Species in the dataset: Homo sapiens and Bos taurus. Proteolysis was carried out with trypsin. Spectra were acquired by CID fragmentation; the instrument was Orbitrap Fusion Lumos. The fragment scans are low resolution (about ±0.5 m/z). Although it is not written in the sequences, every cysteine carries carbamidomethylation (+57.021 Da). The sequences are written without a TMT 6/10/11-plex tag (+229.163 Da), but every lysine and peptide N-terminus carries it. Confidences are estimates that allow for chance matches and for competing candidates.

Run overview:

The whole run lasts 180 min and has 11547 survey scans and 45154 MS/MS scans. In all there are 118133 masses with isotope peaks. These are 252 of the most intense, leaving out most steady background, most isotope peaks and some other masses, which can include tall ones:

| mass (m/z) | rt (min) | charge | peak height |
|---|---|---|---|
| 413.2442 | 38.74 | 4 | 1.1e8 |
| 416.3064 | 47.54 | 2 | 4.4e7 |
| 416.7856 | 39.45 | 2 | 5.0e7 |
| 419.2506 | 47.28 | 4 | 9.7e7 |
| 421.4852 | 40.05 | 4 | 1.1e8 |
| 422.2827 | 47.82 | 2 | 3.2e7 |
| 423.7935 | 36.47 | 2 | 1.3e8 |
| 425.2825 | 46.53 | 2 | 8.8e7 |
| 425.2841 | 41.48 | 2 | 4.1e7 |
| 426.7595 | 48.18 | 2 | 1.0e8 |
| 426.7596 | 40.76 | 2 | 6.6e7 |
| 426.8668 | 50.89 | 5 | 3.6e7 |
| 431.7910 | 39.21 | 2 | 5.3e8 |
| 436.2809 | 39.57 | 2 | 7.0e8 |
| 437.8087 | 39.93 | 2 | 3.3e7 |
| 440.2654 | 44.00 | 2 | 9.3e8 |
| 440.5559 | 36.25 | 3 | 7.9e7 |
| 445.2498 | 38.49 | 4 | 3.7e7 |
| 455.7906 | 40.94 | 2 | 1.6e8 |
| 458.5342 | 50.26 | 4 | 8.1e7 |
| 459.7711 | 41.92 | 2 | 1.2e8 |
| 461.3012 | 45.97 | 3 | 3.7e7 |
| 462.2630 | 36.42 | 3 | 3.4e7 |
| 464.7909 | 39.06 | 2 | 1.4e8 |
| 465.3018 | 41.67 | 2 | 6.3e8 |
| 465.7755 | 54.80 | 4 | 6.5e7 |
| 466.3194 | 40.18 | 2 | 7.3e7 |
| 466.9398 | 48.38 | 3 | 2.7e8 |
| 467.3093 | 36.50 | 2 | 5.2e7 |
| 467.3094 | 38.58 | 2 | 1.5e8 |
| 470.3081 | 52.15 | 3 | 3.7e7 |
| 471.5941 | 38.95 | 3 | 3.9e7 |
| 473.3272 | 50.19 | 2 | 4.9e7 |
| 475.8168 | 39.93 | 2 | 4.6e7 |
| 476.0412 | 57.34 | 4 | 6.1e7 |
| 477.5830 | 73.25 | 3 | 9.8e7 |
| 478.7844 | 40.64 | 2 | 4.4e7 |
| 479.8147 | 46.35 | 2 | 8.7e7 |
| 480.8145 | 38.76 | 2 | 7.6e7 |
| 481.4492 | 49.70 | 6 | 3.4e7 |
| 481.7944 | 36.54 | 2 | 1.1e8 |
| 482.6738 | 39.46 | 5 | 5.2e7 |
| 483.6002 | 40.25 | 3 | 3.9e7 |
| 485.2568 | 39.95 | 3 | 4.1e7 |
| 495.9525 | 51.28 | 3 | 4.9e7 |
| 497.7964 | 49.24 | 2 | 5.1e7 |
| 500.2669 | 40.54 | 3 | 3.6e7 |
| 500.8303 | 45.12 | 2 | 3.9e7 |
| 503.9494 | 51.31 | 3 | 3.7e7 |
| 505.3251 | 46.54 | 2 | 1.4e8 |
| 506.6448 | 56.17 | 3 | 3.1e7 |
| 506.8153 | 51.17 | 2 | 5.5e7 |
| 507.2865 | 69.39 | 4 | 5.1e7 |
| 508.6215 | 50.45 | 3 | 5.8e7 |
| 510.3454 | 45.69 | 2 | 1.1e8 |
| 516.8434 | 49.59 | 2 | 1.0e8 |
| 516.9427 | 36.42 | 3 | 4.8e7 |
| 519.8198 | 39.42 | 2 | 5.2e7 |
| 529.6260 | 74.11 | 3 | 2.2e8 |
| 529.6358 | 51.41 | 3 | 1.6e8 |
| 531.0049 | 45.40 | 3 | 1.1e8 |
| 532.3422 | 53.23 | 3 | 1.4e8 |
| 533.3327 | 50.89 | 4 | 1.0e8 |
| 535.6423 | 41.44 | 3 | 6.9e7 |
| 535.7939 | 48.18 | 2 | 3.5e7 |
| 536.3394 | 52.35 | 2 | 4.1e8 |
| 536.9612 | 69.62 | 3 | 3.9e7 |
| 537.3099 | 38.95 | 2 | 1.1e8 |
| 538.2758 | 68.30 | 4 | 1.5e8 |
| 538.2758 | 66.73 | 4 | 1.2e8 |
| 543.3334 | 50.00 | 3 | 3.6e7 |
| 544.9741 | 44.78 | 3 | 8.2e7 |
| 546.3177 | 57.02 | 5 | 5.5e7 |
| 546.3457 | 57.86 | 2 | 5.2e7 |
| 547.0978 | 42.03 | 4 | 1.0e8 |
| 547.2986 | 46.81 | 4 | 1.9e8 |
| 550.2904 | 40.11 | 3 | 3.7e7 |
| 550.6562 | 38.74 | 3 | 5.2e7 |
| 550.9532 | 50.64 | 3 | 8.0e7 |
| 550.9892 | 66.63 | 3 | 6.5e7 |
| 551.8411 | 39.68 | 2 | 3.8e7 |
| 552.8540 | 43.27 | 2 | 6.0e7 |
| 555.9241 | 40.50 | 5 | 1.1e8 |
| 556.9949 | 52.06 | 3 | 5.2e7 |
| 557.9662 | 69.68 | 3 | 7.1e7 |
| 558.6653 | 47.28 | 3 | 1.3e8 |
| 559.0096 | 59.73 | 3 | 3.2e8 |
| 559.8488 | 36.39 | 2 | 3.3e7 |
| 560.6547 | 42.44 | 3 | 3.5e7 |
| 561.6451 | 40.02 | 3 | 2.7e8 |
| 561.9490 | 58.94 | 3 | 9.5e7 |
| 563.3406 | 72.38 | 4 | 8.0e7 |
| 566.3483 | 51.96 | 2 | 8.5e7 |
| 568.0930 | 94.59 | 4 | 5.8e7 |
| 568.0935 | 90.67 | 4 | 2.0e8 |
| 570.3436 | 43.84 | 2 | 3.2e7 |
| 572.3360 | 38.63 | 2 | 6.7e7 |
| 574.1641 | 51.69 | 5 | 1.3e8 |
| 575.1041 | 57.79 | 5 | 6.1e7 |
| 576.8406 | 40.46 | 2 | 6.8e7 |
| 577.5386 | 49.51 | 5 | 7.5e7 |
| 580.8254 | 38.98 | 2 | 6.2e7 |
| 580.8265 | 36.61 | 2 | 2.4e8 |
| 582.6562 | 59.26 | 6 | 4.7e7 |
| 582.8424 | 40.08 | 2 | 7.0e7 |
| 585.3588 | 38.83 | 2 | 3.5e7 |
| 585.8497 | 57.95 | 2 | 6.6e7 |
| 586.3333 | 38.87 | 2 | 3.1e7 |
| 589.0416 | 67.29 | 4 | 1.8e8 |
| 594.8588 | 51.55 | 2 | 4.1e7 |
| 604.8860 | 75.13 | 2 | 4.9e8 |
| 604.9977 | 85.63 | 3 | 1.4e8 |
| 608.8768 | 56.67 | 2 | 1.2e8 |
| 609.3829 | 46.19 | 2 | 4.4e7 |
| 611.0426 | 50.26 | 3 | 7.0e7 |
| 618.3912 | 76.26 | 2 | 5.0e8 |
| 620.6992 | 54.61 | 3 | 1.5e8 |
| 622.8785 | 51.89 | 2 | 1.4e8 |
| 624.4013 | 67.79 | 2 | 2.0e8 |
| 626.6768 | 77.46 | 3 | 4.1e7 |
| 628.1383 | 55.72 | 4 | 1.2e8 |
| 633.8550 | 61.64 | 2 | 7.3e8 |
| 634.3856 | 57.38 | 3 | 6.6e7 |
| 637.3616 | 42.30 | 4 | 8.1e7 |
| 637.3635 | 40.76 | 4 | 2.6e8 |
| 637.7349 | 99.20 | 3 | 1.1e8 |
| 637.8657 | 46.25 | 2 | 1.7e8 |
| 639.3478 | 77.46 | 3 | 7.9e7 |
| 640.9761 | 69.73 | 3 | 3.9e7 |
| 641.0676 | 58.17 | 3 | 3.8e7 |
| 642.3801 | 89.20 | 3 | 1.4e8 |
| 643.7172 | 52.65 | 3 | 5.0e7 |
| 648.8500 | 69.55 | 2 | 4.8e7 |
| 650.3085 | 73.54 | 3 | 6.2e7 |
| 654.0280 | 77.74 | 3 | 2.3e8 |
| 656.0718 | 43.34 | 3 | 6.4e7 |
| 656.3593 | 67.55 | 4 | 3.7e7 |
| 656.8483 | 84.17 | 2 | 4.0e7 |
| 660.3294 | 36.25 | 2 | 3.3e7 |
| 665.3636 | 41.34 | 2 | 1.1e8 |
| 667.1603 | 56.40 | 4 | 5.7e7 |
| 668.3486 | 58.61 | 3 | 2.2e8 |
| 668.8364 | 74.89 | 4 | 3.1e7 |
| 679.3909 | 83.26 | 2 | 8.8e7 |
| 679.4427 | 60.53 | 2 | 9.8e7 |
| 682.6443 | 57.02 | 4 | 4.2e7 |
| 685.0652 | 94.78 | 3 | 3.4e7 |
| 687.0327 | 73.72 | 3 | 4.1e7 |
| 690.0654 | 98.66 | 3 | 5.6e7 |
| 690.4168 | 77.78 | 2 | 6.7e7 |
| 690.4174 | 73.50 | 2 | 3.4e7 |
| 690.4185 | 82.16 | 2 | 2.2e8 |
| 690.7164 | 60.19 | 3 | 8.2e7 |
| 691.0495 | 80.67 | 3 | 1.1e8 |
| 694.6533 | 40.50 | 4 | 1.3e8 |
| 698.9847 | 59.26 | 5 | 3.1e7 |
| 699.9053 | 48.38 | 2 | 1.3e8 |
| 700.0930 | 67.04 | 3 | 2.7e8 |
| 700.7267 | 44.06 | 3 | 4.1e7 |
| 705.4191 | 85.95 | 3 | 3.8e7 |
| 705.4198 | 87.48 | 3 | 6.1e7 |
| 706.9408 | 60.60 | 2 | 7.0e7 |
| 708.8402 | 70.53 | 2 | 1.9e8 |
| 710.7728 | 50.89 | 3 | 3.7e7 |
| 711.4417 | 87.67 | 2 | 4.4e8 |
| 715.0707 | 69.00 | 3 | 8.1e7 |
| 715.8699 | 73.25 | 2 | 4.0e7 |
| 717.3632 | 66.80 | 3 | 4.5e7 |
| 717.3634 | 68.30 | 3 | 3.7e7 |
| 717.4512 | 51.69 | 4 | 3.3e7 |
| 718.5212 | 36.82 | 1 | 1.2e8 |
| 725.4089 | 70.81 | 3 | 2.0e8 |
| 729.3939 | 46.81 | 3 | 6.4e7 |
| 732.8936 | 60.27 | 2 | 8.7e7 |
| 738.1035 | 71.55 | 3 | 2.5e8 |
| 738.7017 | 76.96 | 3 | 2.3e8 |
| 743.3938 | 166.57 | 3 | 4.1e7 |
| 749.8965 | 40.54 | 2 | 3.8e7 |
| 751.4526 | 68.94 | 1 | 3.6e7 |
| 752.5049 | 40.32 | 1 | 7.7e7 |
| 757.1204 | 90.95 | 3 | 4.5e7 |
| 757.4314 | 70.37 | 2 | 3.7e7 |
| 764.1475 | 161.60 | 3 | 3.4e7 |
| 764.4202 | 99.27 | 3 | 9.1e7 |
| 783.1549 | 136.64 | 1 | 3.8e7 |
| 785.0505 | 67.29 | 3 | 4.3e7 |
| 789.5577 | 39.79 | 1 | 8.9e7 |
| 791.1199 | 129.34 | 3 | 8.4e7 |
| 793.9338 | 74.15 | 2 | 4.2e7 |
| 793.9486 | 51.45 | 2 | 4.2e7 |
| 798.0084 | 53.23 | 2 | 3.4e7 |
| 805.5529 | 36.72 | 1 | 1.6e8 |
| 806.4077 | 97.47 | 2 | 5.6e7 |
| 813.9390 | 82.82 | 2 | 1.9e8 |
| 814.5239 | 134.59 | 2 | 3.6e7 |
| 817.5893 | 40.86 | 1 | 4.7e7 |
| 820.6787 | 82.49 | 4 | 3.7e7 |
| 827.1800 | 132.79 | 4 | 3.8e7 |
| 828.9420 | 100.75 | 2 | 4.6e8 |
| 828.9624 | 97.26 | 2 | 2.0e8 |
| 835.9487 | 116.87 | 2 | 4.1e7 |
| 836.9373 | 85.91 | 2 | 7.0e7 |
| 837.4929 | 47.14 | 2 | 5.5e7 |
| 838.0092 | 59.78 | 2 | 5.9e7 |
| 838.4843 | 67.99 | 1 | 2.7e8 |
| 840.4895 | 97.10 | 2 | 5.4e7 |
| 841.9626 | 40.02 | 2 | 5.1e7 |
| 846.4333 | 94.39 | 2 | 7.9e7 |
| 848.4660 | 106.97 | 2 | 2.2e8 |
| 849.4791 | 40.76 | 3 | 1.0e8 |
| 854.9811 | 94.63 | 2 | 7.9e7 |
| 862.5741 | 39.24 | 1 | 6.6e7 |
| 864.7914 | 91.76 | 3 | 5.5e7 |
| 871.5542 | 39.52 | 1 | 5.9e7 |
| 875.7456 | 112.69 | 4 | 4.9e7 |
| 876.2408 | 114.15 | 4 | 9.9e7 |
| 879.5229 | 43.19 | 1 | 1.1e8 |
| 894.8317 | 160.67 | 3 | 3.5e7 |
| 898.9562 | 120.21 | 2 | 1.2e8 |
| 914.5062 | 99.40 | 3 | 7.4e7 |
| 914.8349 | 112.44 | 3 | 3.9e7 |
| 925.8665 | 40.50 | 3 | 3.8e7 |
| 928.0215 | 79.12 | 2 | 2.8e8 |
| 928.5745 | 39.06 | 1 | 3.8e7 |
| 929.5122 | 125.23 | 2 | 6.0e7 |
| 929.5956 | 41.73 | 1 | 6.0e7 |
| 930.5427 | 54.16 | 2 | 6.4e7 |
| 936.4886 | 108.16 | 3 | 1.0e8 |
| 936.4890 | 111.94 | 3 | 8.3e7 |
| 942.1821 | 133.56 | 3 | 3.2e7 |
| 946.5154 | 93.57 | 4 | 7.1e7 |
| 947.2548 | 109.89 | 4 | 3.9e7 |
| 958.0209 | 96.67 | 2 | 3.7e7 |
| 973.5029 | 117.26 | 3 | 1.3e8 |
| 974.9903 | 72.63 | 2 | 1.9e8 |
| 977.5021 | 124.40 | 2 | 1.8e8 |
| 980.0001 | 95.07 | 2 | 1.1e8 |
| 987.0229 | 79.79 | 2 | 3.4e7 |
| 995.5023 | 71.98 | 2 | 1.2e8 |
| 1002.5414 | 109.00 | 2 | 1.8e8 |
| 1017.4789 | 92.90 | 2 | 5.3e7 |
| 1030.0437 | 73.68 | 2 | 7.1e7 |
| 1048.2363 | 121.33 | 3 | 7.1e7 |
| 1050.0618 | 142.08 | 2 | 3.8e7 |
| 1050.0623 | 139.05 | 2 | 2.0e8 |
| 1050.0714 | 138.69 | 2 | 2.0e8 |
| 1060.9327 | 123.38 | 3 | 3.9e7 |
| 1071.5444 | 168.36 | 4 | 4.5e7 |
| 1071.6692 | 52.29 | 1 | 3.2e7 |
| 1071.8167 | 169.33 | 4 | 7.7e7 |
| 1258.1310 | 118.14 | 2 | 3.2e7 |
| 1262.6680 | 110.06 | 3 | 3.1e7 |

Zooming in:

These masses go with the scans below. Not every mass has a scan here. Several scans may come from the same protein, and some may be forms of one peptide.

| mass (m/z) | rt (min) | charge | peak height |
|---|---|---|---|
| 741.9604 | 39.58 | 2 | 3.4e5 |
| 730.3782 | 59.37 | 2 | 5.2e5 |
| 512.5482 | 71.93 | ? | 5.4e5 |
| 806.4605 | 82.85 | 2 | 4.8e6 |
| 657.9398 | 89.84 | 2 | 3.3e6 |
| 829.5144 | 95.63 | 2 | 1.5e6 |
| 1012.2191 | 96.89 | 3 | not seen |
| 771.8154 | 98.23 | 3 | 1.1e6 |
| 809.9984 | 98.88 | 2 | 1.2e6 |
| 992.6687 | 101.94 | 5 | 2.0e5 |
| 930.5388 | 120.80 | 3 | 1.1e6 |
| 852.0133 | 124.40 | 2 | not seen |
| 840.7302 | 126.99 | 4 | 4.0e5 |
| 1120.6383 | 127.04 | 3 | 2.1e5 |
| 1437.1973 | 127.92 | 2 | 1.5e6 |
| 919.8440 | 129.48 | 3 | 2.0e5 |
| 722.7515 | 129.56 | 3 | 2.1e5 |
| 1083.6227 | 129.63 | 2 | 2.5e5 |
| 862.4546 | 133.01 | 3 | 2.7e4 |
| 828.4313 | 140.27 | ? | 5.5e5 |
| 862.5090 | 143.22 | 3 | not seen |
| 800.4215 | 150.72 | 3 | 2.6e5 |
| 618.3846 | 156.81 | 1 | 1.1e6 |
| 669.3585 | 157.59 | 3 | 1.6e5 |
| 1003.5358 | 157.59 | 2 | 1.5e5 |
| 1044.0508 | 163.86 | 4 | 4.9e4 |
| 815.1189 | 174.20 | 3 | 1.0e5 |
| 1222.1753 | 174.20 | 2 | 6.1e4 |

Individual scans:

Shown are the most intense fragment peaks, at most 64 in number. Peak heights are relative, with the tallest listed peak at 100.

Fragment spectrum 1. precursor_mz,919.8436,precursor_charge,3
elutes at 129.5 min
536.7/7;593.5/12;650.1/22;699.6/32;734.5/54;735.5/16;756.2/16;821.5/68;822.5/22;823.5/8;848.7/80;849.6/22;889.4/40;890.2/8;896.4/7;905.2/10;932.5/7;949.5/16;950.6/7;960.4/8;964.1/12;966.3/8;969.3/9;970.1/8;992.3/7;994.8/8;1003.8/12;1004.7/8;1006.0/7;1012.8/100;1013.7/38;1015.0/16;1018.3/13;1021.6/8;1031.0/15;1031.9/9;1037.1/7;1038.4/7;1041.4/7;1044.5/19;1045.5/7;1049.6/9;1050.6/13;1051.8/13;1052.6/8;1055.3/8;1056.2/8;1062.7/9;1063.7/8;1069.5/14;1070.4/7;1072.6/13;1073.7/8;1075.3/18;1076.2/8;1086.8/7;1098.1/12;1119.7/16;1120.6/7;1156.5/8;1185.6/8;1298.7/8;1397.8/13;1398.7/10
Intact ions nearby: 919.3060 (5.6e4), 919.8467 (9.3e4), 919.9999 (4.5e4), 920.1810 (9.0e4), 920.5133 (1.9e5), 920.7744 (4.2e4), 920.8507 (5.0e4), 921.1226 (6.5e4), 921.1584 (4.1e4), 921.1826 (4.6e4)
Fragment ions:
* 734.5 = y4+
* 821.5 = y5+ +S
* 949.5 = y6+ +Q
* 1062.7 = y7+ +L
* 1119.7 = y8+ +G
* 1072.6 = b9+
* 1185.6 = b10+ +L
* 593.5 = b10++
* 1298.7 = b11+ +L
* 650.1 = b11++
* 1397.8 = b12+ +V
* 699.6 = b12++
* 756.2 = b13++ +L
* 848.7 = b15++ +QG
* 905.2 = b16++ +L
* 969.3 = b17++ +Q
* 1012.8 = b18++ +S
* 932.5 = y6-NH3+
* 1003.8 = b18-H2O++
* 1044.5 = y7-H2O+ or a9+
* 735.5 = y4+ iso1
* 822.5 = y5+ iso1
* 950.6 = y6+ iso1
* 1073.7 = b9+ iso1
* 1120.6 = y8+ iso1
* 1398.7 = b12+ iso1
First choice: TNELGDGGVLLVLQGLQSPTCK
Conf.: 90%

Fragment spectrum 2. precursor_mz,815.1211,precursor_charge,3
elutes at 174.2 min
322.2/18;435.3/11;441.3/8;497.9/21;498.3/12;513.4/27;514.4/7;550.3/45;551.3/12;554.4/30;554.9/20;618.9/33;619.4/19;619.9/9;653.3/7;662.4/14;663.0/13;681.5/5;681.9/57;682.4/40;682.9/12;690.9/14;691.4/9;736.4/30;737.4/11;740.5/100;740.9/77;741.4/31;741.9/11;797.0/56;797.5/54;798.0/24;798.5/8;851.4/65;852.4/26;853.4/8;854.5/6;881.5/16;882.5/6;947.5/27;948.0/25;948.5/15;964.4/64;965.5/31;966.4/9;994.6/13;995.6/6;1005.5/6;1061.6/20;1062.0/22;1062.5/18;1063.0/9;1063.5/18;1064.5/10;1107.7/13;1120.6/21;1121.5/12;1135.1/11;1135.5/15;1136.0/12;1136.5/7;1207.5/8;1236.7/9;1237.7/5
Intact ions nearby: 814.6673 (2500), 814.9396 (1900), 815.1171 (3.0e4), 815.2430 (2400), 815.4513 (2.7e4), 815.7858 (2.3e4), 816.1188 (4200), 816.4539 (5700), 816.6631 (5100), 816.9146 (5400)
Fragment ions:
* 322.2 = y2+ +FR
* 435.3 = y3+ +L
* 550.3 = y4+ +D
* 736.4 = y5+ +W
* 851.4 = y6+ +D
* 964.4 = y7+ +I
* 1120.6 = y9+ +GV
* 1207.5 = y10+ +S
* 513.4 = b3+ +ALV
* 681.5 = b5+ +PA
* 881.5 = b7+ +AE
* 994.6 = b8+ +L
* 1107.7 = b9+ +L
* 554.4 = b9++
* 1236.7 = b10+ +E
* 618.9 = b10++
* 662.4 = b11++ +S
* 690.9 = b12++ +G
* 740.5 = b13++ +V
* 797.0 = b14++ +I
* 948.0 = b16++ +DW
* 1005.5 = b17++ +D
* 1061.6 = b18++ +L
* 1135.1 = b19++ +F
* 681.9 = b12-H2O++
* 514.4 = b3+ iso1
* 551.3 = y4+ iso1
* 737.4 = y5+ iso1
* 852.4 = y6+ iso1
* 965.5 = y7+ iso1
* 995.6 = b8+ iso1
* 1121.5 = y9+ iso1
* 1237.7 = b10+ iso1
First choice: ALVPAAELLESGVIDWDLFR
Conf.: 99%

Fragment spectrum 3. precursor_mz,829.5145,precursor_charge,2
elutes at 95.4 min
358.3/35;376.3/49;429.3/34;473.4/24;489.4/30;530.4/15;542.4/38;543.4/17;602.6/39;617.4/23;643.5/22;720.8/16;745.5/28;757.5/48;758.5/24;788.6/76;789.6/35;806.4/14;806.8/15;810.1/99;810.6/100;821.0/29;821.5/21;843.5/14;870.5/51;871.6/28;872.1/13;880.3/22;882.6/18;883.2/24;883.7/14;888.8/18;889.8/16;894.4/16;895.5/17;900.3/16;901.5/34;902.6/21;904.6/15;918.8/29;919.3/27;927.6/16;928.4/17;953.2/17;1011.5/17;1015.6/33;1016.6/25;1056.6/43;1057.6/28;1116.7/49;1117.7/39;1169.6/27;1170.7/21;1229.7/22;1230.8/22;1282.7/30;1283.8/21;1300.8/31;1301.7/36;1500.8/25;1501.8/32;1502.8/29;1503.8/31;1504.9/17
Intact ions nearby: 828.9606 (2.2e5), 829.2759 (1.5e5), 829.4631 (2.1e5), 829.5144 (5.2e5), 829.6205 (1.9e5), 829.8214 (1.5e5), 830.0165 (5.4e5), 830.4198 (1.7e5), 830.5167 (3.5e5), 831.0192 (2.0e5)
Fragment ions:
* 376.3 = y1+ +K
* 489.4 = y2+ +L
* 602.6 = y3+ +I
* 788.6 = y5+ +GE
* 901.5 = y6+ +I
* 1015.6 = y7+ +N
* 1116.7 = y8+ +T
* 1229.7 = y9+ +L
* 1300.8 = y10+ +A
* 358.3 = b1+ +Q
* 429.3 = b2+ +A
* 542.4 = b3+ +L
* 643.5 = b4+ +T
* 757.5 = b5+ +N
* 870.5 = b6+ +I
* 927.6 = b7+ +G
* 1056.6 = b8+ +E
* 1169.6 = b9+ +I
* 1282.7 = b10+ +L
* 543.4 = b3+ iso1
* 758.5 = b5+ iso1
* 789.6 = y5+ iso1
* 871.6 = b6+ iso1
* 902.6 = y6+ iso1
* 1016.6 = y7+ iso1
* 1057.6 = b8+ iso1
* 1117.7 = y8+ iso1
* 1170.7 = b9+ iso1
* 1230.8 = y9+ iso1
* 1283.8 = b10+ iso1
First choice: QALTNIGEILK
Conf.: 99%

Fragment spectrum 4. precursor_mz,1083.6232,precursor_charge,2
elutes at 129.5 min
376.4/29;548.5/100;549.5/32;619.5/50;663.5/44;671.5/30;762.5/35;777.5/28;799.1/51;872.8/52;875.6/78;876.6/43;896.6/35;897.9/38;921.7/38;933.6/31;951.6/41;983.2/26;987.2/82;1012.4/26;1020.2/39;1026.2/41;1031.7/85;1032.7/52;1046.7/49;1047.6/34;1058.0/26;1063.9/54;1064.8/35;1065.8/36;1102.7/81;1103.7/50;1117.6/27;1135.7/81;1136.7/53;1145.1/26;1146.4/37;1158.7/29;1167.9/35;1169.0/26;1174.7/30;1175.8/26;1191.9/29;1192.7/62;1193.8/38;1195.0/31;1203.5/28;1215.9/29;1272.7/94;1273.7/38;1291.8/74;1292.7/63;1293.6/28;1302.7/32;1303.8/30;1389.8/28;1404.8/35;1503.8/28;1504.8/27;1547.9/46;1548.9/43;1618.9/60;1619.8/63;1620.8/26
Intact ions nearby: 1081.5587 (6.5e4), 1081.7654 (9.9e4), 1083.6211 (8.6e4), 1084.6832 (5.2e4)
Fragment ions:
* 376.4 = y1+ +K
* 548.5 = y3+ +AT
* 663.5 = y4+ +D
* 762.5 = y5+ +V
* 875.6 = y6+ +L
* 1031.7 = y8+ +GV
* 1102.7 = y9+ +A
* 1215.9 = y10+ +I
* 1389.8 = y12+ +SS
* 1547.9 = y14+ +GT
* 619.5 = b3+ +FLE
* 777.5 = b5+ +GT
* 951.6 = b7+ +SS
* 1135.7 = b9+ +IA
* 1192.7 = b10+ +G
* 1291.8 = b11+ +V
* 1404.8 = b12+ +L
* 1503.8 = b13+ +V
* 1618.9 = b14+ +D
* 933.6 = b7-H2O+
* 1046.7 = b8-H2O+
* 1117.6 = b9-H2O+
* 1174.7 = b10-H2O+
* 549.5 = y3+ iso1
* 876.6 = y6+ iso1
* 1032.7 = y8+ iso1
* 1047.6 = b8-H2O+ iso1
* 1103.7 = y9+ iso1
* 1136.7 = b9+ iso1
* 1175.8 = b10-H2O+ iso1
* 1193.8 = b10+ iso1
* 1292.7 = b11+ iso1
* 1504.8 = b13+ iso1
* 1548.9 = y14+ iso1
* 1619.8 = b14+ iso1
First choice: FLEGTSSIAGVLVDATK
Conf.: 99%

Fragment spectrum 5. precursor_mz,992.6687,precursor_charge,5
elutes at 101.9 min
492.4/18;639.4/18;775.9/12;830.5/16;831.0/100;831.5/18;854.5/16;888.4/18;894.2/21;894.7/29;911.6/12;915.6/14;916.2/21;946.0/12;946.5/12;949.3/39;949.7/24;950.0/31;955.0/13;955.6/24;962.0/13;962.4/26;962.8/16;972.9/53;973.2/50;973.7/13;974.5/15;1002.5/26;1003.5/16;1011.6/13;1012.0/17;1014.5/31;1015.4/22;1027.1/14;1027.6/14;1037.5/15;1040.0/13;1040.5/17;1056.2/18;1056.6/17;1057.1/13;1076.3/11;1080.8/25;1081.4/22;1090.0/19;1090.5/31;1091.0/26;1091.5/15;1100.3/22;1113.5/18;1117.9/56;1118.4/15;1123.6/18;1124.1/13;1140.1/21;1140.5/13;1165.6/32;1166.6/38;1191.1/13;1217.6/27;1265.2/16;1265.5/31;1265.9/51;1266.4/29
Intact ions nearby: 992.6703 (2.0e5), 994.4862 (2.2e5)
Fragment ions:
* 492.4 = y4+
* 639.4 = y5+ +F
* 854.5 = y7+ +SQ
* 1014.5 = y8+ +C
* 1113.5 = y9+ +V
* 1166.6 = y31+++
* 775.9 = b10++
* 955.6 = b5-H2O+
* 1015.4 = y8+ iso1
First choice: KGELSDDYPSLQAM(ox)GWEGNEVGSFHVHSGAWVCSQFPGYR
Conf.: 90%

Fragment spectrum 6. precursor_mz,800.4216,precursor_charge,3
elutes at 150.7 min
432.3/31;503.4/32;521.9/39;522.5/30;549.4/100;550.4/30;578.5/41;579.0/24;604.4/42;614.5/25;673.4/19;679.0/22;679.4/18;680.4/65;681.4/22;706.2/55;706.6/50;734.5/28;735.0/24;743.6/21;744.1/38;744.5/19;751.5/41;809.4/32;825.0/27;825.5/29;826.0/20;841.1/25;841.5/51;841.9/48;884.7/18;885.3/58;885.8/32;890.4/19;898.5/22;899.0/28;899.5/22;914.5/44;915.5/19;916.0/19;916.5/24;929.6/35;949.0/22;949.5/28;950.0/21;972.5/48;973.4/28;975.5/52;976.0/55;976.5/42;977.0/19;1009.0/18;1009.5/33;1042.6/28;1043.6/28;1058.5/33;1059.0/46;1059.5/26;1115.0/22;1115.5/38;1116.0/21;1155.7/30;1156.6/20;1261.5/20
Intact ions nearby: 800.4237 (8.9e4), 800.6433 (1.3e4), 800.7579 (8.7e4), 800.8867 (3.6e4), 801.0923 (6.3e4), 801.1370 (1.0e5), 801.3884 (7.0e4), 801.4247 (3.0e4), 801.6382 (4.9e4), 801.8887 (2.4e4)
Fragment ions:
* 432.3 = y3+ +EQR
* 503.4 = y4+ +A
* 604.4 = y5+ +T
* 751.5 = y6+ +F
* 914.5 = y7+ +Y
* 1043.6 = y8+ +E
* 522.5 = y8++
* 614.5 = b4+
* 929.6 = b6+ +WE
* 1042.6 = b7+ +L
* 1155.7 = b8+ +I
* 679.0 = b10++ +NS
* 743.6 = b11++ +E
* 825.0 = b12++ +Y
* 898.5 = b13++ +F
* 949.0 = b14++ +T
* 734.5 = b11-H2O++ or y6-NH3+
* 915.5 = y7+ iso1
* 1156.6 = b8+ iso1
First choice: AVTIWELINSEYFTAEQR
Conf.: 99%

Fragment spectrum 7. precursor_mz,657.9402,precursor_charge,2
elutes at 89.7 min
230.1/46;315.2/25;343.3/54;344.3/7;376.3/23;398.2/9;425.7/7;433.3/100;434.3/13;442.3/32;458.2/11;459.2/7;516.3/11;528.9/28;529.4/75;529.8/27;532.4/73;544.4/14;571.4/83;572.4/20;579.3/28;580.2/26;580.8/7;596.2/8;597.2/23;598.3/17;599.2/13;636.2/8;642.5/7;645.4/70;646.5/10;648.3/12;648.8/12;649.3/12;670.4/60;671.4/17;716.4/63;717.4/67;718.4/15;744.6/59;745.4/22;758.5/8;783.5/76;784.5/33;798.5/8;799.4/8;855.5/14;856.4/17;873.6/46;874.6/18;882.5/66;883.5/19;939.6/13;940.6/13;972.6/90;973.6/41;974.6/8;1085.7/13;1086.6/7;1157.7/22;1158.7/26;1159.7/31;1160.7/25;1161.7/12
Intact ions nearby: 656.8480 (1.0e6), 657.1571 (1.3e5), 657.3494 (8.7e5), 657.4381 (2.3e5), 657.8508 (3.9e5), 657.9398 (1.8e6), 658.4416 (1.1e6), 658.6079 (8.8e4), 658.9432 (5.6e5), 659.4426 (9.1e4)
Fragment ions:
* 376.3 = y1+ +K
* 433.3 = y2+ +G
* 532.4 = y3+ +V
* 645.4 = y4+ +L
* 744.6 = y5+ +V
* 873.6 = y6+ +E
* 972.6 = y7+ +V
* 343.3 = b1+ +I
* 442.3 = b2+ +V
* 571.4 = b3+ +E
* 670.4 = b4+ +V
* 783.5 = b5+ +L
* 882.5 = b6+ +V
* 939.6 = b7+ +G
* 855.5 = y6-H2O+
* 315.2 = a1+
* 642.5 = a4+
* 434.3 = y2+ iso1
* 572.4 = b3+ iso1
* 646.5 = y4+ iso1
* 671.4 = b4+ iso1
* 745.4 = y5+ iso1
* 784.5 = b5+ iso1
* 874.6 = y6+ iso1
* 883.5 = b6+ iso1
* 973.6 = y7+ iso1
First choice: IVEVLVGK
Conf.: 99%

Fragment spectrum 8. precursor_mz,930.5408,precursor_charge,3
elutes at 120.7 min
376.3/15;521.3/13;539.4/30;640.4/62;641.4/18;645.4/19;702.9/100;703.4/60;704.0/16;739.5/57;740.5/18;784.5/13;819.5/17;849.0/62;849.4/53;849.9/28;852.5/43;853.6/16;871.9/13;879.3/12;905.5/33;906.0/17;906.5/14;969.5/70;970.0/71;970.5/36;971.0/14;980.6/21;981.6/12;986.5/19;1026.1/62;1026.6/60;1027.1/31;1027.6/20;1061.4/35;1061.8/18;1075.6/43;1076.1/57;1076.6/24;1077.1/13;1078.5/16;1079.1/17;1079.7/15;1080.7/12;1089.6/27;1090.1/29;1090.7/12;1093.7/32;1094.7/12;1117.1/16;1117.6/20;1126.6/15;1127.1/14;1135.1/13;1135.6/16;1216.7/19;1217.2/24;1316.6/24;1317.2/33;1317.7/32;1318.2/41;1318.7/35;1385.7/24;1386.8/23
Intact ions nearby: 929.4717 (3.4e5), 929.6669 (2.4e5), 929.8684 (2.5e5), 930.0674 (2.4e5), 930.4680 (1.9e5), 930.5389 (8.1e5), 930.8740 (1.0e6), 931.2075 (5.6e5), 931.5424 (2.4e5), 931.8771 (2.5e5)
Fragment ions:
* 376.3 = y1+ +K
* 539.4 = y2+ +Y
* 640.4 = y3+ +T
* 739.5 = y4+ +V
* 852.5 = y5+ +L
* 980.6 = y6+ +Q
* 1093.7 = y7+ +L
* 1385.7 = y9+ +YE
* 986.5 = y12++ +IKD
* 1079.1 = y14++ +NA
* 1135.6 = y15++ +I
* 1217.2 = y16++ +Y
* 521.3 = b2+ +QY
* 819.5 = b5+ +INA
* 645.4 = b7++ +IK
* 702.9 = b8++ +D
* 784.5 = b9++ +Y
* 849.0 = b10++ +E
* 905.5 = b11++ +L
* 970.0 = b12++ +Q
* 1026.1 = b13++ +L
* 1076.1 = b14++ +V
* 1117.1 = b15-H2O++
* 641.4 = y3+ iso1
* 740.5 = y4+ iso1
* 853.6 = y5+ iso1
* 981.6 = y6+ iso1
* 1094.7 = y7+ iso1
* 1386.8 = y9+ iso1
First choice: QYINAIKDYELQLVTYK
Conf.: 99%

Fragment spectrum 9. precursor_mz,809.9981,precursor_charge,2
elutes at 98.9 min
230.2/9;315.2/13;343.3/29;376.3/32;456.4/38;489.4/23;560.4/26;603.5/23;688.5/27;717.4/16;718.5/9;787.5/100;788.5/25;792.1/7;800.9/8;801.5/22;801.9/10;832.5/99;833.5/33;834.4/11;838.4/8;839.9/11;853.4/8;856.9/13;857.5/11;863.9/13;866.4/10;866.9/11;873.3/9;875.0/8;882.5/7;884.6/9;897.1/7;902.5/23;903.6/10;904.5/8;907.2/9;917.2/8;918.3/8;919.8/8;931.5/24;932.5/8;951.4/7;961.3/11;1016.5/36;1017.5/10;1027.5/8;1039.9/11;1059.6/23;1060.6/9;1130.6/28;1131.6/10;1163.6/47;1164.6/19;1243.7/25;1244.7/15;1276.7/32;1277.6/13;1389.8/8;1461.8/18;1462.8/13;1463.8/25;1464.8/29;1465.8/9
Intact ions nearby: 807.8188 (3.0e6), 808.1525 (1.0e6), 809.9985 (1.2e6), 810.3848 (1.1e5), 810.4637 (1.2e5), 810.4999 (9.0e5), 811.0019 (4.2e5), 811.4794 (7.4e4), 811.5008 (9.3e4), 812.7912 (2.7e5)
Fragment ions:
* 376.3 = y1+ +K
* 489.4 = y2+ +L
* 560.4 = y3+ +A
* 688.5 = y4+ +Q
* 787.5 = y5+ +V
* 902.5 = y6+ +D
* 1016.5 = y7+ +N
* 1163.6 = y8+ +F
* 1276.7 = y9+ +L
* 343.3 = b1+ +L
* 456.4 = b2+ +L
* 603.5 = b3+ +F
* 717.4 = b4+ +N
* 832.5 = b5+ +D
* 931.5 = b6+ +V
* 1059.6 = b7+ +Q
* 1130.6 = b8+ +A
* 1243.7 = b9+ +L
* 884.6 = y6-H2O+
* 315.2 = a1+
* 800.9 = precursor-H2O++
* 718.5 = b4+ iso1
* 788.5 = y5+ iso1
* 833.5 = b5+ iso1
* 903.6 = y6+ iso1
* 932.5 = b6+ iso1
* 1017.5 = y7+ iso1
* 1060.6 = b7+ iso1
* 1131.6 = b8+ iso1
* 1164.6 = y8+ iso1
* 1244.7 = b9+ iso1
* 1277.6 = y9+ iso1
First choice: LLFNDVQALK
Conf.: 99%

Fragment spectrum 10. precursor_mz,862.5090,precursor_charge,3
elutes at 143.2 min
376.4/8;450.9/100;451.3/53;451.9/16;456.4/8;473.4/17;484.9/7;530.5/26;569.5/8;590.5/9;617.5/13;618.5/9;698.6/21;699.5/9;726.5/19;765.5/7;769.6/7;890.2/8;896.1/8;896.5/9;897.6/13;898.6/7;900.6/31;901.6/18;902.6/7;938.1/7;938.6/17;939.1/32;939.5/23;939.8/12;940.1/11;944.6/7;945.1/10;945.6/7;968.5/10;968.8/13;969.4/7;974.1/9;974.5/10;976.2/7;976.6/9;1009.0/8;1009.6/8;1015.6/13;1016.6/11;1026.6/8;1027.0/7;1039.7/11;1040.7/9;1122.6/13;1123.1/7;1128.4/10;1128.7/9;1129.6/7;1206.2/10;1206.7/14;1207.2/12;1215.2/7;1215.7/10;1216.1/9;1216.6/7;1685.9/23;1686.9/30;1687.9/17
Fragment ions:
* 900.6 = y6+
* 450.9 = y6++
* 1015.6 = y7+ +D
* 1128.7 = y8+ +L
* 944.6 = y16++
* 1009.0 = y17++ +E
* 456.4 = b2+ +LL
* 569.5 = b3+ +L
* 698.6 = b4+ +E
* 769.6 = b5+ +A
* 897.6 = b6+ +Q
* 968.5 = b7+ +A
* 484.9 = b7++
* 1039.7 = b8+ +A
* 1685.9 = b14+
* 1206.7 = b19++
* 590.5 = b10-H2O++
* 1122.6 = y19++ or b9-H2O+
* 699.5 = b4+ iso1
* 898.6 = b6+ iso1
* 901.6 = y6+ iso1
* 1129.6 = y8+ iso1
* 1686.9 = b14+ iso1
First choice: LLLEAQAATGFLLDPVKGDR
Conf.: 99%

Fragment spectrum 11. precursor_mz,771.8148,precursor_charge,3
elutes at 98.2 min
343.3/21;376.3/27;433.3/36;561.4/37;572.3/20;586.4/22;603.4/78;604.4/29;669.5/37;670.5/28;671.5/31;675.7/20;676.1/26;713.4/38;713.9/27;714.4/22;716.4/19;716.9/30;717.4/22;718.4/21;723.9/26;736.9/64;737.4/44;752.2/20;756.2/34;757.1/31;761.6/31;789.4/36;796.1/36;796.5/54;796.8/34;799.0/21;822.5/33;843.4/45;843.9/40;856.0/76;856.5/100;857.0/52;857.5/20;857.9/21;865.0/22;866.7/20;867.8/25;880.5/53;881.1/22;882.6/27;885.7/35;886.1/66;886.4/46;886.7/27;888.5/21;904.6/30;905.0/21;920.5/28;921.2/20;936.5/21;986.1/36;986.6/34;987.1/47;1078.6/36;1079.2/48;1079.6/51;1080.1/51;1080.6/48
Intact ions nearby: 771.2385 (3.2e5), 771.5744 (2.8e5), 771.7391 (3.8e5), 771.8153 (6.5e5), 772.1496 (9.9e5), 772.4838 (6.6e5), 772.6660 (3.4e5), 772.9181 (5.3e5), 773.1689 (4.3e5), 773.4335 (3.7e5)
Against scan 7, the neutral mass is about 998.56 Da heavier. Shared peaks include scan 7's b1+, b6+ and y1+.
Fragment ions:
* 376.3 = y1+ +K
* 603.4 = y3+ +QV
* 789.4 = y5+ +AD
* 888.5 = y6+ +V
* 716.9 = y9++ +GKE
* 822.5 = y11++ +LV
* 936.5 = y13++ +EV
* 986.1 = y14++ +V
* 343.3 = b1+ +I
* 882.6 = b6+
* 713.4 = b9++ +GKE
* 799.0 = b11++ +VA
* 856.5 = b12++ +D
* 920.5 = b13++ +Q
* 586.4 = y3-NH3+
* 604.4 = y3+ iso1
First choice: IVEVLVGKEVADQVK
Conf.: 99%

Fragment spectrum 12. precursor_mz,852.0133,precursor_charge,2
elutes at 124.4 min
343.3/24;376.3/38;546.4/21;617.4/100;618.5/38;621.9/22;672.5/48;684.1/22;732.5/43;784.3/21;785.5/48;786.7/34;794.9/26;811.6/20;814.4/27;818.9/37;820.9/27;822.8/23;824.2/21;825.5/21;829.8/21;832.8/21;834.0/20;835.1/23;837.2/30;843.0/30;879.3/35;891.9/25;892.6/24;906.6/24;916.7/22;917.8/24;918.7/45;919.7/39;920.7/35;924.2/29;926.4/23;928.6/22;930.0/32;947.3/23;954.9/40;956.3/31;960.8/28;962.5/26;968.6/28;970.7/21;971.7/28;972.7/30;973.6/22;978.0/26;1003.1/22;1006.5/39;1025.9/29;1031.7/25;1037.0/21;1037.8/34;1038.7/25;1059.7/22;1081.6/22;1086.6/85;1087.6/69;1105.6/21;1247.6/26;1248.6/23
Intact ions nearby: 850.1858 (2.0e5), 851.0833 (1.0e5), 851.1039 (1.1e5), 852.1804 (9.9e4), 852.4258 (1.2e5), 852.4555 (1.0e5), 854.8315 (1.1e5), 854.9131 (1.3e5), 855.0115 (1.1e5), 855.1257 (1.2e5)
Fragment ions:
* 376.3 = y1+ +K
* 546.4 = y3+ +GI
* 617.4 = y4+ +A
* 732.5 = y5+ +D
* 918.7 = y6+ +W
* 1031.7 = y7+ +L
* 1247.6 = y9+ +SE
* 343.3 = b1+ +L
* 672.5 = b4+ +ISE
* 785.5 = b5+ +L
* 971.7 = b6+ +W
* 1086.6 = b7+ +D
* 843.0 = precursor-H2O++
* 618.5 = y4+ iso1
* 1087.6 = b7+ iso1
* 1248.6 = y9+ iso1
First choice: LISELWDAGIK
Conf.: 99%

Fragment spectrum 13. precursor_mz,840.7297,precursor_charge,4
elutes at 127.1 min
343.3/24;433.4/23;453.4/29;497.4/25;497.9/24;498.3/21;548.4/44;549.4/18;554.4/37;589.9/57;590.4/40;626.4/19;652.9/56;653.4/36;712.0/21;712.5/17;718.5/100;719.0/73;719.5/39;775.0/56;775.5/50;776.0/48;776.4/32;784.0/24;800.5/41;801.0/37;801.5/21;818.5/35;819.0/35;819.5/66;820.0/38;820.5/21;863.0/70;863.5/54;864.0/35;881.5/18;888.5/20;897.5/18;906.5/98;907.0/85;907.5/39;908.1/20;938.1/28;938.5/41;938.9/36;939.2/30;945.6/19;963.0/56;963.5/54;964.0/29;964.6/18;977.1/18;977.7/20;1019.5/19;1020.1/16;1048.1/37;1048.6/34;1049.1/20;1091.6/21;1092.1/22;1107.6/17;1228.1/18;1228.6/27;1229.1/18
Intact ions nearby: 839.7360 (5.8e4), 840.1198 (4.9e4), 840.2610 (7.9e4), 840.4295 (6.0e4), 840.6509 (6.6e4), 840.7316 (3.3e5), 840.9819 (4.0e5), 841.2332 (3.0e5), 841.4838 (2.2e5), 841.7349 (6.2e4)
Fragment ions:
* 433.4 = y2+ +GK
* 548.4 = y3+ +D
* 453.4 = y4++ +K
* 712.0 = y8++
* 963.0 = y13++
* 1019.5 = y14++ +I
* 1048.1 = y15++ +G
* 1092.1 = y16++ +S
* 497.4 = b3+ +APV
* 881.5 = b7+
* 718.5 = b13++
* 775.0 = b14++ +L
* 818.5 = b15++ +S
* 1228.6 = b22++
* 888.5 = y4-NH3+
* 1107.6 = b9+ or b20++
* 549.4 = y3+ iso1
First choice: APVPASELLASGILSSSQFEQLKDGK
Conf.: 99%

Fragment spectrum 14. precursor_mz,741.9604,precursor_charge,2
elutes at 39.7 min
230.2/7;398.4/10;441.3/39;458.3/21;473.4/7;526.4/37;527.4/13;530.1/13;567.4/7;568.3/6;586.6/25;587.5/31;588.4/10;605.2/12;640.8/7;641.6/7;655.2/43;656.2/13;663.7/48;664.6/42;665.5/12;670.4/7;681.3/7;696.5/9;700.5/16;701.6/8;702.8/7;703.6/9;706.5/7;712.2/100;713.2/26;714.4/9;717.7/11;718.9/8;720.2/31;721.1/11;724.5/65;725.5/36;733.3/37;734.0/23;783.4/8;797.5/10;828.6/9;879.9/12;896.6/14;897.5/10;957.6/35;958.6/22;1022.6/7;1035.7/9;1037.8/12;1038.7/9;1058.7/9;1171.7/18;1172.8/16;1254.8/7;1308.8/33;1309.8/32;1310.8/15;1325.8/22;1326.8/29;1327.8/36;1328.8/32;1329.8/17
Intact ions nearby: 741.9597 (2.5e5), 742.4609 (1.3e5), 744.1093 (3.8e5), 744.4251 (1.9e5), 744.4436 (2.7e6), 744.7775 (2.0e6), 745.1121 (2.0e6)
Fragment ions:
* 526.4 = y4+
* 655.2 = y5+ +E
* 783.4 = y6+ +Q
* 896.6 = y7+ +L
* 587.5 = b1+ +K
* 700.5 = b2+ +L
* 828.6 = b3+ +Q
* 957.6 = b4+ +E
* 1058.7 = b5+ +T
* 1171.7 = b6+ +L
* 586.6 = b6++
* 1308.8 = b7+ +H
* 733.3 = precursor-H2O++
* 527.4 = y4+ iso1
* 588.4 = b1+ iso1
* 656.2 = y5+ iso1
* 701.6 = b2+ iso1
* 897.5 = y7+ iso1
* 958.6 = b4+ iso1
* 1172.8 = b6+ iso1
* 1309.8 = b7+ iso1
First choice: KLQETLHR
Conf.: 99%

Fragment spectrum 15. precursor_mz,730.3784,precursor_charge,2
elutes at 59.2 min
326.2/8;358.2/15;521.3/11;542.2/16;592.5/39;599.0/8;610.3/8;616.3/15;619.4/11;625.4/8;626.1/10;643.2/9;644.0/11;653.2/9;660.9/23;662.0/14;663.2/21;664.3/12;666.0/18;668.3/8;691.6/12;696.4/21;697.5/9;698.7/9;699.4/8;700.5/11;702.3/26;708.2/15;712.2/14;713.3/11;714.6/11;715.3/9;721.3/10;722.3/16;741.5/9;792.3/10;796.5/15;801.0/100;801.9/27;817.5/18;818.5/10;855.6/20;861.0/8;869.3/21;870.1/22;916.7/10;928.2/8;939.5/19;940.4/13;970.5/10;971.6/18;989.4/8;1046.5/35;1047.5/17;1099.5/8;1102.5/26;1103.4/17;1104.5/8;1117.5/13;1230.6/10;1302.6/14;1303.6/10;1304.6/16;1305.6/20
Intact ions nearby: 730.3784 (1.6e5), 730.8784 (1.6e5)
Fragment ions:
* 792.3 = y7+
* 939.5 = y8+ +F
* 1102.5 = y9+ +Y
* 358.2 = b1+ +Q
* 521.3 = b2+ +Y
* 668.3 = b3+ +F
* 796.5 = b4+ +Q
* 970.5 = b6+ +SS
* 1117.5 = b7+ +F
* 326.2 = y3-NH3+
* 1099.5 = b7-H2O+
* 721.3 = precursor-H2O++
* 940.4 = y8+ iso1
* 1103.4 = y9+ iso1
First choice: QYFQSSFPAR
Conf.: 90%

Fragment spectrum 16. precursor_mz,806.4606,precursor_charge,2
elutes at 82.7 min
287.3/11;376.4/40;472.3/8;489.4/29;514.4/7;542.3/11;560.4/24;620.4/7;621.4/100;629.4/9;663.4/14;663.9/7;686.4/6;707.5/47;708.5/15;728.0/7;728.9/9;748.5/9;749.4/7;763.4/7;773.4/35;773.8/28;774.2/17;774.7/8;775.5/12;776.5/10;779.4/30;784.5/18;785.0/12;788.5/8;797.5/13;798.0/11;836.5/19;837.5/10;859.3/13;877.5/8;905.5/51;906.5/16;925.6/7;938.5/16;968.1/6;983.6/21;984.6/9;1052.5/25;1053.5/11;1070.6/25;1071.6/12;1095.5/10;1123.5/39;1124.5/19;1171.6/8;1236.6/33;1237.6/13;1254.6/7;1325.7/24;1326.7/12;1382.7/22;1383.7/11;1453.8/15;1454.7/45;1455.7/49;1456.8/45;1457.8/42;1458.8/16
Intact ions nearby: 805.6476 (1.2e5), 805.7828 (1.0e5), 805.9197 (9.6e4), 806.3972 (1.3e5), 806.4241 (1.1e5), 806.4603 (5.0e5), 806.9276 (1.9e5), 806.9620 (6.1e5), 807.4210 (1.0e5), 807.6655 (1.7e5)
Fragment ions:
* 376.4 = y1+ +K
* 489.4 = y2+ +L
* 560.4 = y3+ +A
* 707.5 = y4+ +F
* 836.5 = y5+ +E
* 983.6 = y6+ +F
* 1070.6 = y7+ +S
* 1171.6 = y8+ +T
* 1325.7 = y10+ +PG
* 663.4 = y10++
* 287.3 = b1+ +G
* 542.3 = b4+ +PGT
* 629.4 = b5+ +S
* 905.5 = b7+ +FE
* 1052.5 = b8+ +F
* 1123.5 = b9+ +A
* 1236.6 = b10+ +L
* 472.3 = y2-NH3+
* 514.4 = a4+
* 877.5 = a7+
* 1095.5 = a9+
* 797.5 = precursor-H2O++
* 708.5 = y4+ iso1
* 837.5 = y5+ iso1
* 906.5 = b7+ iso1
* 984.6 = y6+ iso1
* 1071.6 = y7+ iso1
* 1124.5 = b9+ iso1
* 1237.6 = b10+ iso1
* 1326.7 = y10+ iso1
First choice: GPGTSFEFALK
Conf.: 99%

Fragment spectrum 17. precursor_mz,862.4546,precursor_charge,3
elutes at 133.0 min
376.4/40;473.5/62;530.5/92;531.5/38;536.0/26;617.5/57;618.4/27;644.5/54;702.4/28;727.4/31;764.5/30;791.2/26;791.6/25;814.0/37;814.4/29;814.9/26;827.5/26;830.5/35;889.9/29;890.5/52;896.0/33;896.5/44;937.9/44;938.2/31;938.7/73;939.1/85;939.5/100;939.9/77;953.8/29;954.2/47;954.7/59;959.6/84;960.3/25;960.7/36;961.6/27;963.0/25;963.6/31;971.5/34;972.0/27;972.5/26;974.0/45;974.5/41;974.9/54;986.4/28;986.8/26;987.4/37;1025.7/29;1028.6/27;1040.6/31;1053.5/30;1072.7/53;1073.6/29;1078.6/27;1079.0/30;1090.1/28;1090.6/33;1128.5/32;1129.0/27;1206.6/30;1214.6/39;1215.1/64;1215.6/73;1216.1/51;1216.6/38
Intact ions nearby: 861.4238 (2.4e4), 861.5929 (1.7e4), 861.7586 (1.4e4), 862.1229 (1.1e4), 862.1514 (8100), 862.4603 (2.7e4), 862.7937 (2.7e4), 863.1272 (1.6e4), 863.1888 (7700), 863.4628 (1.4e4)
Fragment ions:
* 536.0 = y8++
* 814.0 = y13++
* 971.5 = y15++ +WE
* 1078.6 = y17++ +TI
* 644.5 = b4+
* 830.5 = b5+ +W
* 959.6 = b6+ +E
* 1072.7 = b7+ +I
* 1206.6 = b18++
* 1053.5 = y8-NH3+
* 1128.5 = y18++ or b17++
* 1073.6 = b7+ iso1
First choice: TVTIWEIINSEYFTAEQRR
Conf.: 50%
Other candidates: TVTIWELINSEYFTAEQRR (confidence 50%)
I/L variants: identical fragment masses.

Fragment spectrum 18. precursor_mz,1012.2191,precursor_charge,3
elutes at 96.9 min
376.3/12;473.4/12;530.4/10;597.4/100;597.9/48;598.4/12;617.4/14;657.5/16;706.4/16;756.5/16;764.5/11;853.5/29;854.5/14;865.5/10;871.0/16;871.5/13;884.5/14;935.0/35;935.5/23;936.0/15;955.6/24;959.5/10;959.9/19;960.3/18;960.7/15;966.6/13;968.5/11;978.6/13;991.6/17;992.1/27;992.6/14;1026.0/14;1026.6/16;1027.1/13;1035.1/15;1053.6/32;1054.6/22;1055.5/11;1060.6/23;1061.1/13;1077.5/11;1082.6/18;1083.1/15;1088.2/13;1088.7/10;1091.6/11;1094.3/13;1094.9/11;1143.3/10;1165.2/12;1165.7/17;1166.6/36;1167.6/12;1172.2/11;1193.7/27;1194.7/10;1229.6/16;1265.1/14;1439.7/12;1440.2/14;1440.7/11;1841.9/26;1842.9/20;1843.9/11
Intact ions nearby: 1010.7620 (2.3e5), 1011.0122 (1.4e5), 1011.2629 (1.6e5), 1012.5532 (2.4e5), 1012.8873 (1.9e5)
Fragment ions:
* 376.3 = y1+ +K
* 706.4 = y4+ +QAM
* 853.5 = y5+ +F
* 966.6 = y6+ +L
* 1053.6 = y7+ +S
* 1166.6 = y8+ +I
* 1841.9 = y14+
* 1193.7 = b7+
* 597.4 = b7++
* 871.0 = b12++
* 935.0 = b13++ +Q
* 991.6 = b14++ +I
* 1035.1 = b15++ +S
* 1091.6 = b16++ +L
* 1165.2 = b17++ +F
* 1265.1 = b19++ +QA
* 1060.6 = b6-H2O+
* 1026.0 = b15-H2O++
* 1082.6 = b16-H2O++
* 473.4 = a3+
* 854.5 = y5+ iso1
* 1054.6 = y7+ iso1
* 1167.6 = y8+ iso1
* 1194.7 = b7+ iso1
* 1842.9 = y14+ iso1
First choice: AVTGYKDPYTGEQISLFQAMK
Conf.: 99%

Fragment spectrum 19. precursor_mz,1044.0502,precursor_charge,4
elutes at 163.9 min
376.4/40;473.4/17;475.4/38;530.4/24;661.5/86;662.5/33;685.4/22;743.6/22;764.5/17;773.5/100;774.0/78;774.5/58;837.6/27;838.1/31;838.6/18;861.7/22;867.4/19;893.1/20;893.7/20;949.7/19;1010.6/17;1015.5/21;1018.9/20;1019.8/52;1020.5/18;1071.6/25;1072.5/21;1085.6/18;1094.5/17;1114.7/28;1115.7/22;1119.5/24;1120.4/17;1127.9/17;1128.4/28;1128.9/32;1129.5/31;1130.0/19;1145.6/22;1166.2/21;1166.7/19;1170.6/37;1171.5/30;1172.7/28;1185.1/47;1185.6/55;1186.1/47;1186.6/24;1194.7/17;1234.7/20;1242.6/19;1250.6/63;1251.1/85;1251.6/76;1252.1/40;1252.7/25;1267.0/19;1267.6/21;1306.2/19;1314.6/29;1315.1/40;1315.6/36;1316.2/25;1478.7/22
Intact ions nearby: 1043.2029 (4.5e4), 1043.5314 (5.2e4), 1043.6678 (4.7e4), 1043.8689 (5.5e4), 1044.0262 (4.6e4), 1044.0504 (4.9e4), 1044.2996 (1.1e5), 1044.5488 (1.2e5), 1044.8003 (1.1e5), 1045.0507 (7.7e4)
Fragment ions:
* 376.4 = y1+ +K
* 475.4 = y2+ +V
* 661.5 = y3+ +W
* 861.7 = y5+ +SL
* 773.5 = y11++
* 837.6 = y12++ +Q
* 1251.6 = y19++
* 1315.6 = y20++ +Q
* 743.6 = b5+
* 1114.7 = b9+
* 949.7 = b17++
* 1094.5 = b19++ +CE
* 1251.1 = b22++ +SLL
* 1315.1 = b23++ +Q
* 1128.9 = b20-H2O++
* 1185.1 = b21-H2O++
* 662.5 = y3+ iso1
* 1115.7 = b9+ iso1
First choice: ELSLAGNSLGDEGAQLLCESLLQPGCQLESLWVK
Conf.: 90%

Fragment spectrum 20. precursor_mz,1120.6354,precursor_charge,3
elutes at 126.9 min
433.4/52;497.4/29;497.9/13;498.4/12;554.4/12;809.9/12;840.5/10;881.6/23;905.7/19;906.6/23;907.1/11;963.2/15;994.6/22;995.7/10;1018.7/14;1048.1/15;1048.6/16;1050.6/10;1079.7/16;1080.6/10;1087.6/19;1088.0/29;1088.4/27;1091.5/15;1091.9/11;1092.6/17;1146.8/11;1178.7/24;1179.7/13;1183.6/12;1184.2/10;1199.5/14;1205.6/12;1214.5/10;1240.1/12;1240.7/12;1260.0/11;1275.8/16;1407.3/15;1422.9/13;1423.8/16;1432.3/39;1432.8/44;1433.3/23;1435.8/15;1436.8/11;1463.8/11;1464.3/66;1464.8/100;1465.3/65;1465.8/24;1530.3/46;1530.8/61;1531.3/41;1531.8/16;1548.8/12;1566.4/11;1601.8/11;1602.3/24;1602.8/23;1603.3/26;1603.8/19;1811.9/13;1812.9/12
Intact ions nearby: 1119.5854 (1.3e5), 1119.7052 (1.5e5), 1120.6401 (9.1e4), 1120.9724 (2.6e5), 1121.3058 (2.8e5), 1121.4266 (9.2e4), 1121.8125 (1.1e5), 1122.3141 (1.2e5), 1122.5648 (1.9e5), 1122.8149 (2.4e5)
The same neutral mass as scan 13, in a different charge state and at about the same time. Recurring here: scan 13's b3+, b7+, y2+, y13++ and y15++.
Fragment ions:
* 433.4 = y2+ +GK
* 905.7 = y4+ +KD
* 1018.7 = y5+ +L
* 1146.8 = y6+ +Q
* 1275.8 = y7+ +E
* 1422.9 = y8+ +F
* 906.6 = y12++
* 963.2 = y13++ +L
* 1048.1 = y15++ +GI
* 1091.5 = y16++ +S
* 1183.6 = y18++ +LA
* 1240.1 = y19++ +L
* 1432.8 = y23++
* 1530.8 = y25++ +PV
* 497.4 = b3+ +APV
* 881.6 = b7+
* 994.6 = b8+ +L
* 1178.7 = b10+ +LA
* 1435.8 = b13+ +SGI
* 1548.8 = b14+ +L
* 1464.8 = b24++
* 995.7 = b8+ iso1
* 1179.7 = b10+ iso1
* 1436.8 = b13+ iso1
First choice: APVPASELLASGILSSSQFEQLKDGK
Conf.: 99%

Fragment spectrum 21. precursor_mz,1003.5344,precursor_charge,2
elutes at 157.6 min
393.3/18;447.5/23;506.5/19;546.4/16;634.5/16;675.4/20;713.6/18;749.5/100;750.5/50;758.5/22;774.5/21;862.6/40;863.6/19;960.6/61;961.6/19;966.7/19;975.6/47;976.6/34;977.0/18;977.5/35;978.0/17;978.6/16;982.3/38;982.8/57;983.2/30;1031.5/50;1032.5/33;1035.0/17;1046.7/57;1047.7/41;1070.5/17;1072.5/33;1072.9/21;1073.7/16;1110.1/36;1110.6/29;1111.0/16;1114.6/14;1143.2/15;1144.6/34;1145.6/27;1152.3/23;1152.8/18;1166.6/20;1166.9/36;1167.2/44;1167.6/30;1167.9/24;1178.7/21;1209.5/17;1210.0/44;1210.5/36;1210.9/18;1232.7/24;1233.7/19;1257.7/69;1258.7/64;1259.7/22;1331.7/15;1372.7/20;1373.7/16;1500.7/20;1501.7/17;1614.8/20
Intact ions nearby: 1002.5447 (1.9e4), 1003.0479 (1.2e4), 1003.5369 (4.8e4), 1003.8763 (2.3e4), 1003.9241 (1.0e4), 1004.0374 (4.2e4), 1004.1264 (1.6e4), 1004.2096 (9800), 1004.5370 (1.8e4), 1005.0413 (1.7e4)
Fragment ions:
* 546.4 = y4+
* 675.4 = y5+ +E
* 774.5 = y6+ +V
* 960.6 = y7+ +W
* 1031.5 = y8+ +A
* 1144.6 = y9+ +L
* 1257.7 = y10+ +L
* 1372.7 = y11+ +D
* 1500.7 = y12+ +Q
* 393.3 = b1+ +Y
* 506.5 = b2+ +L
* 634.5 = b3+ +Q
* 749.5 = b4+ +D
* 862.6 = b5+ +L
* 975.6 = b6+ +L
* 1046.7 = b7+ +A
* 1232.7 = b8+ +W
* 1331.7 = b9+ +V
* 750.5 = b4+ iso1
* 863.6 = b5+ iso1
* 961.6 = y7+ iso1
* 976.6 = b6+ iso1
* 1032.5 = y8+ iso1
* 1047.7 = b7+ iso1
* 1145.6 = y9+ iso1
* 1233.7 = b8+ iso1
* 1258.7 = y10+ iso1
* 1373.7 = y11+ iso1
* 1501.7 = y12+ iso1
First choice: YLQDLLAWVEENQR
Conf.: 90%

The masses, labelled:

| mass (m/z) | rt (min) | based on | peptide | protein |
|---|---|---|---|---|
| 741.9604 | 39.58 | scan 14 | KLQETLHR | PLEC |
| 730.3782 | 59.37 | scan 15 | QYFQSSFPAR | RIDA |
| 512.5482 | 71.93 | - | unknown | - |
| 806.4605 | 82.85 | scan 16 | GPGTSFEFALK | PARK7 |
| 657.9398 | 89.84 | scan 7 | IVEVLVGK | PARK7 |
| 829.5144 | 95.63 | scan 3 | QALTNIGEILK | RIDA |
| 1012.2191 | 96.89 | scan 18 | AVTGYKDPYTGEQISLFQAMK | PLEC |
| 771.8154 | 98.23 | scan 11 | IVEVLVGKEVADQVK | PARK7 |
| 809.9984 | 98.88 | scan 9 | LLFNDVQALK | PLEC |
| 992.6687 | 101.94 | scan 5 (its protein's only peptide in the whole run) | KGELSDDYPSLQAM(ox)GWEGNEVGSFHVHSGAWVCSQFPGYR | CRYBA4 (rests on one peptide) |
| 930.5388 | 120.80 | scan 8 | QYINAIKDYELQLVTYK | PLEC |
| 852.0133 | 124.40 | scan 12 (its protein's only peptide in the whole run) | LISELWDAGIK | HARS1 (rests on one peptide) |
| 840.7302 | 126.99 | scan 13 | APVPASELLASGILSSSQFEQLKDGK | PLEC |
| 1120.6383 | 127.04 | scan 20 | APVPASELLASGILSSSQFEQLKDGK | PLEC |
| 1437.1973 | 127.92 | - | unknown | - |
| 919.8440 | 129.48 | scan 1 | TNELGDGGVLLVLQGLQSPTCK | RNH1 |
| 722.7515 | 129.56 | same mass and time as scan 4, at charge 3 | FLEGTSSIAGVLVDATK | PLEC |
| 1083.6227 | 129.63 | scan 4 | FLEGTSSIAGVLVDATK | PLEC |
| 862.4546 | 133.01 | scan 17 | TVTIWEIINSEYFTAEQRR (I or L uncertain) | PLEC |
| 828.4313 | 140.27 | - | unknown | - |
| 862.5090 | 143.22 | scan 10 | LLLEAQAATGFLLDPVKGDR | PLEC |
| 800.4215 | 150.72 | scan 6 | AVTIWELINSEYFTAEQR | PLEC |
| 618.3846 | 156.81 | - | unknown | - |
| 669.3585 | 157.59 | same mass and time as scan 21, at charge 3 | YLQDLLAWVEENQR | PLEC |
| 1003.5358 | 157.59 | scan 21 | YLQDLLAWVEENQR | PLEC |
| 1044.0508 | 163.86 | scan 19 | ELSLAGNSLGDEGAQLLCESLLQPGCQLESLWVK | RNH1 |
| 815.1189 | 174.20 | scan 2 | ALVPAAELLESGVIDWDLFR | PLEC |
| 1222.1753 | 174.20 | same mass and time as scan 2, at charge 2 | ALVPAAELLESGVIDWDLFR | PLEC |

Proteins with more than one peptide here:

- Scans 1 and 19: 2 peptides of Ribonuclease inhibitor (RNH1, A0AAA9SSX1). These scans cover residues 134-155 and 357-390 of its 530 residues.
- Scans 2, 4, 6, 8, 9, 10, 13, 14, 17, 18, 20 and 21: 11 peptides of Plectin (PLEC, A0A3Q1MRS3). These scans cover residues 605-614, 662-675, 878-885, 1441-1457, 2938-2958, 3086-3104, 3144-3163, 3415-3432, 3475-3500, 3887-3906 and 4093-4109 of its 4712 residues.
- Scans 3 and 15: 2 peptides of 2-iminobutanoate/2-iminopropanoate deaminase (RIDA, Q3T114). These scans cover residues 57-67 and 98-107 of its 137 residues.
- Scans 7, 11 and 16: 3 peptides of Parkinson disease protein 7 homolog (PARK7, Q5E946). These scans cover residues 157-182 of its 189 residues.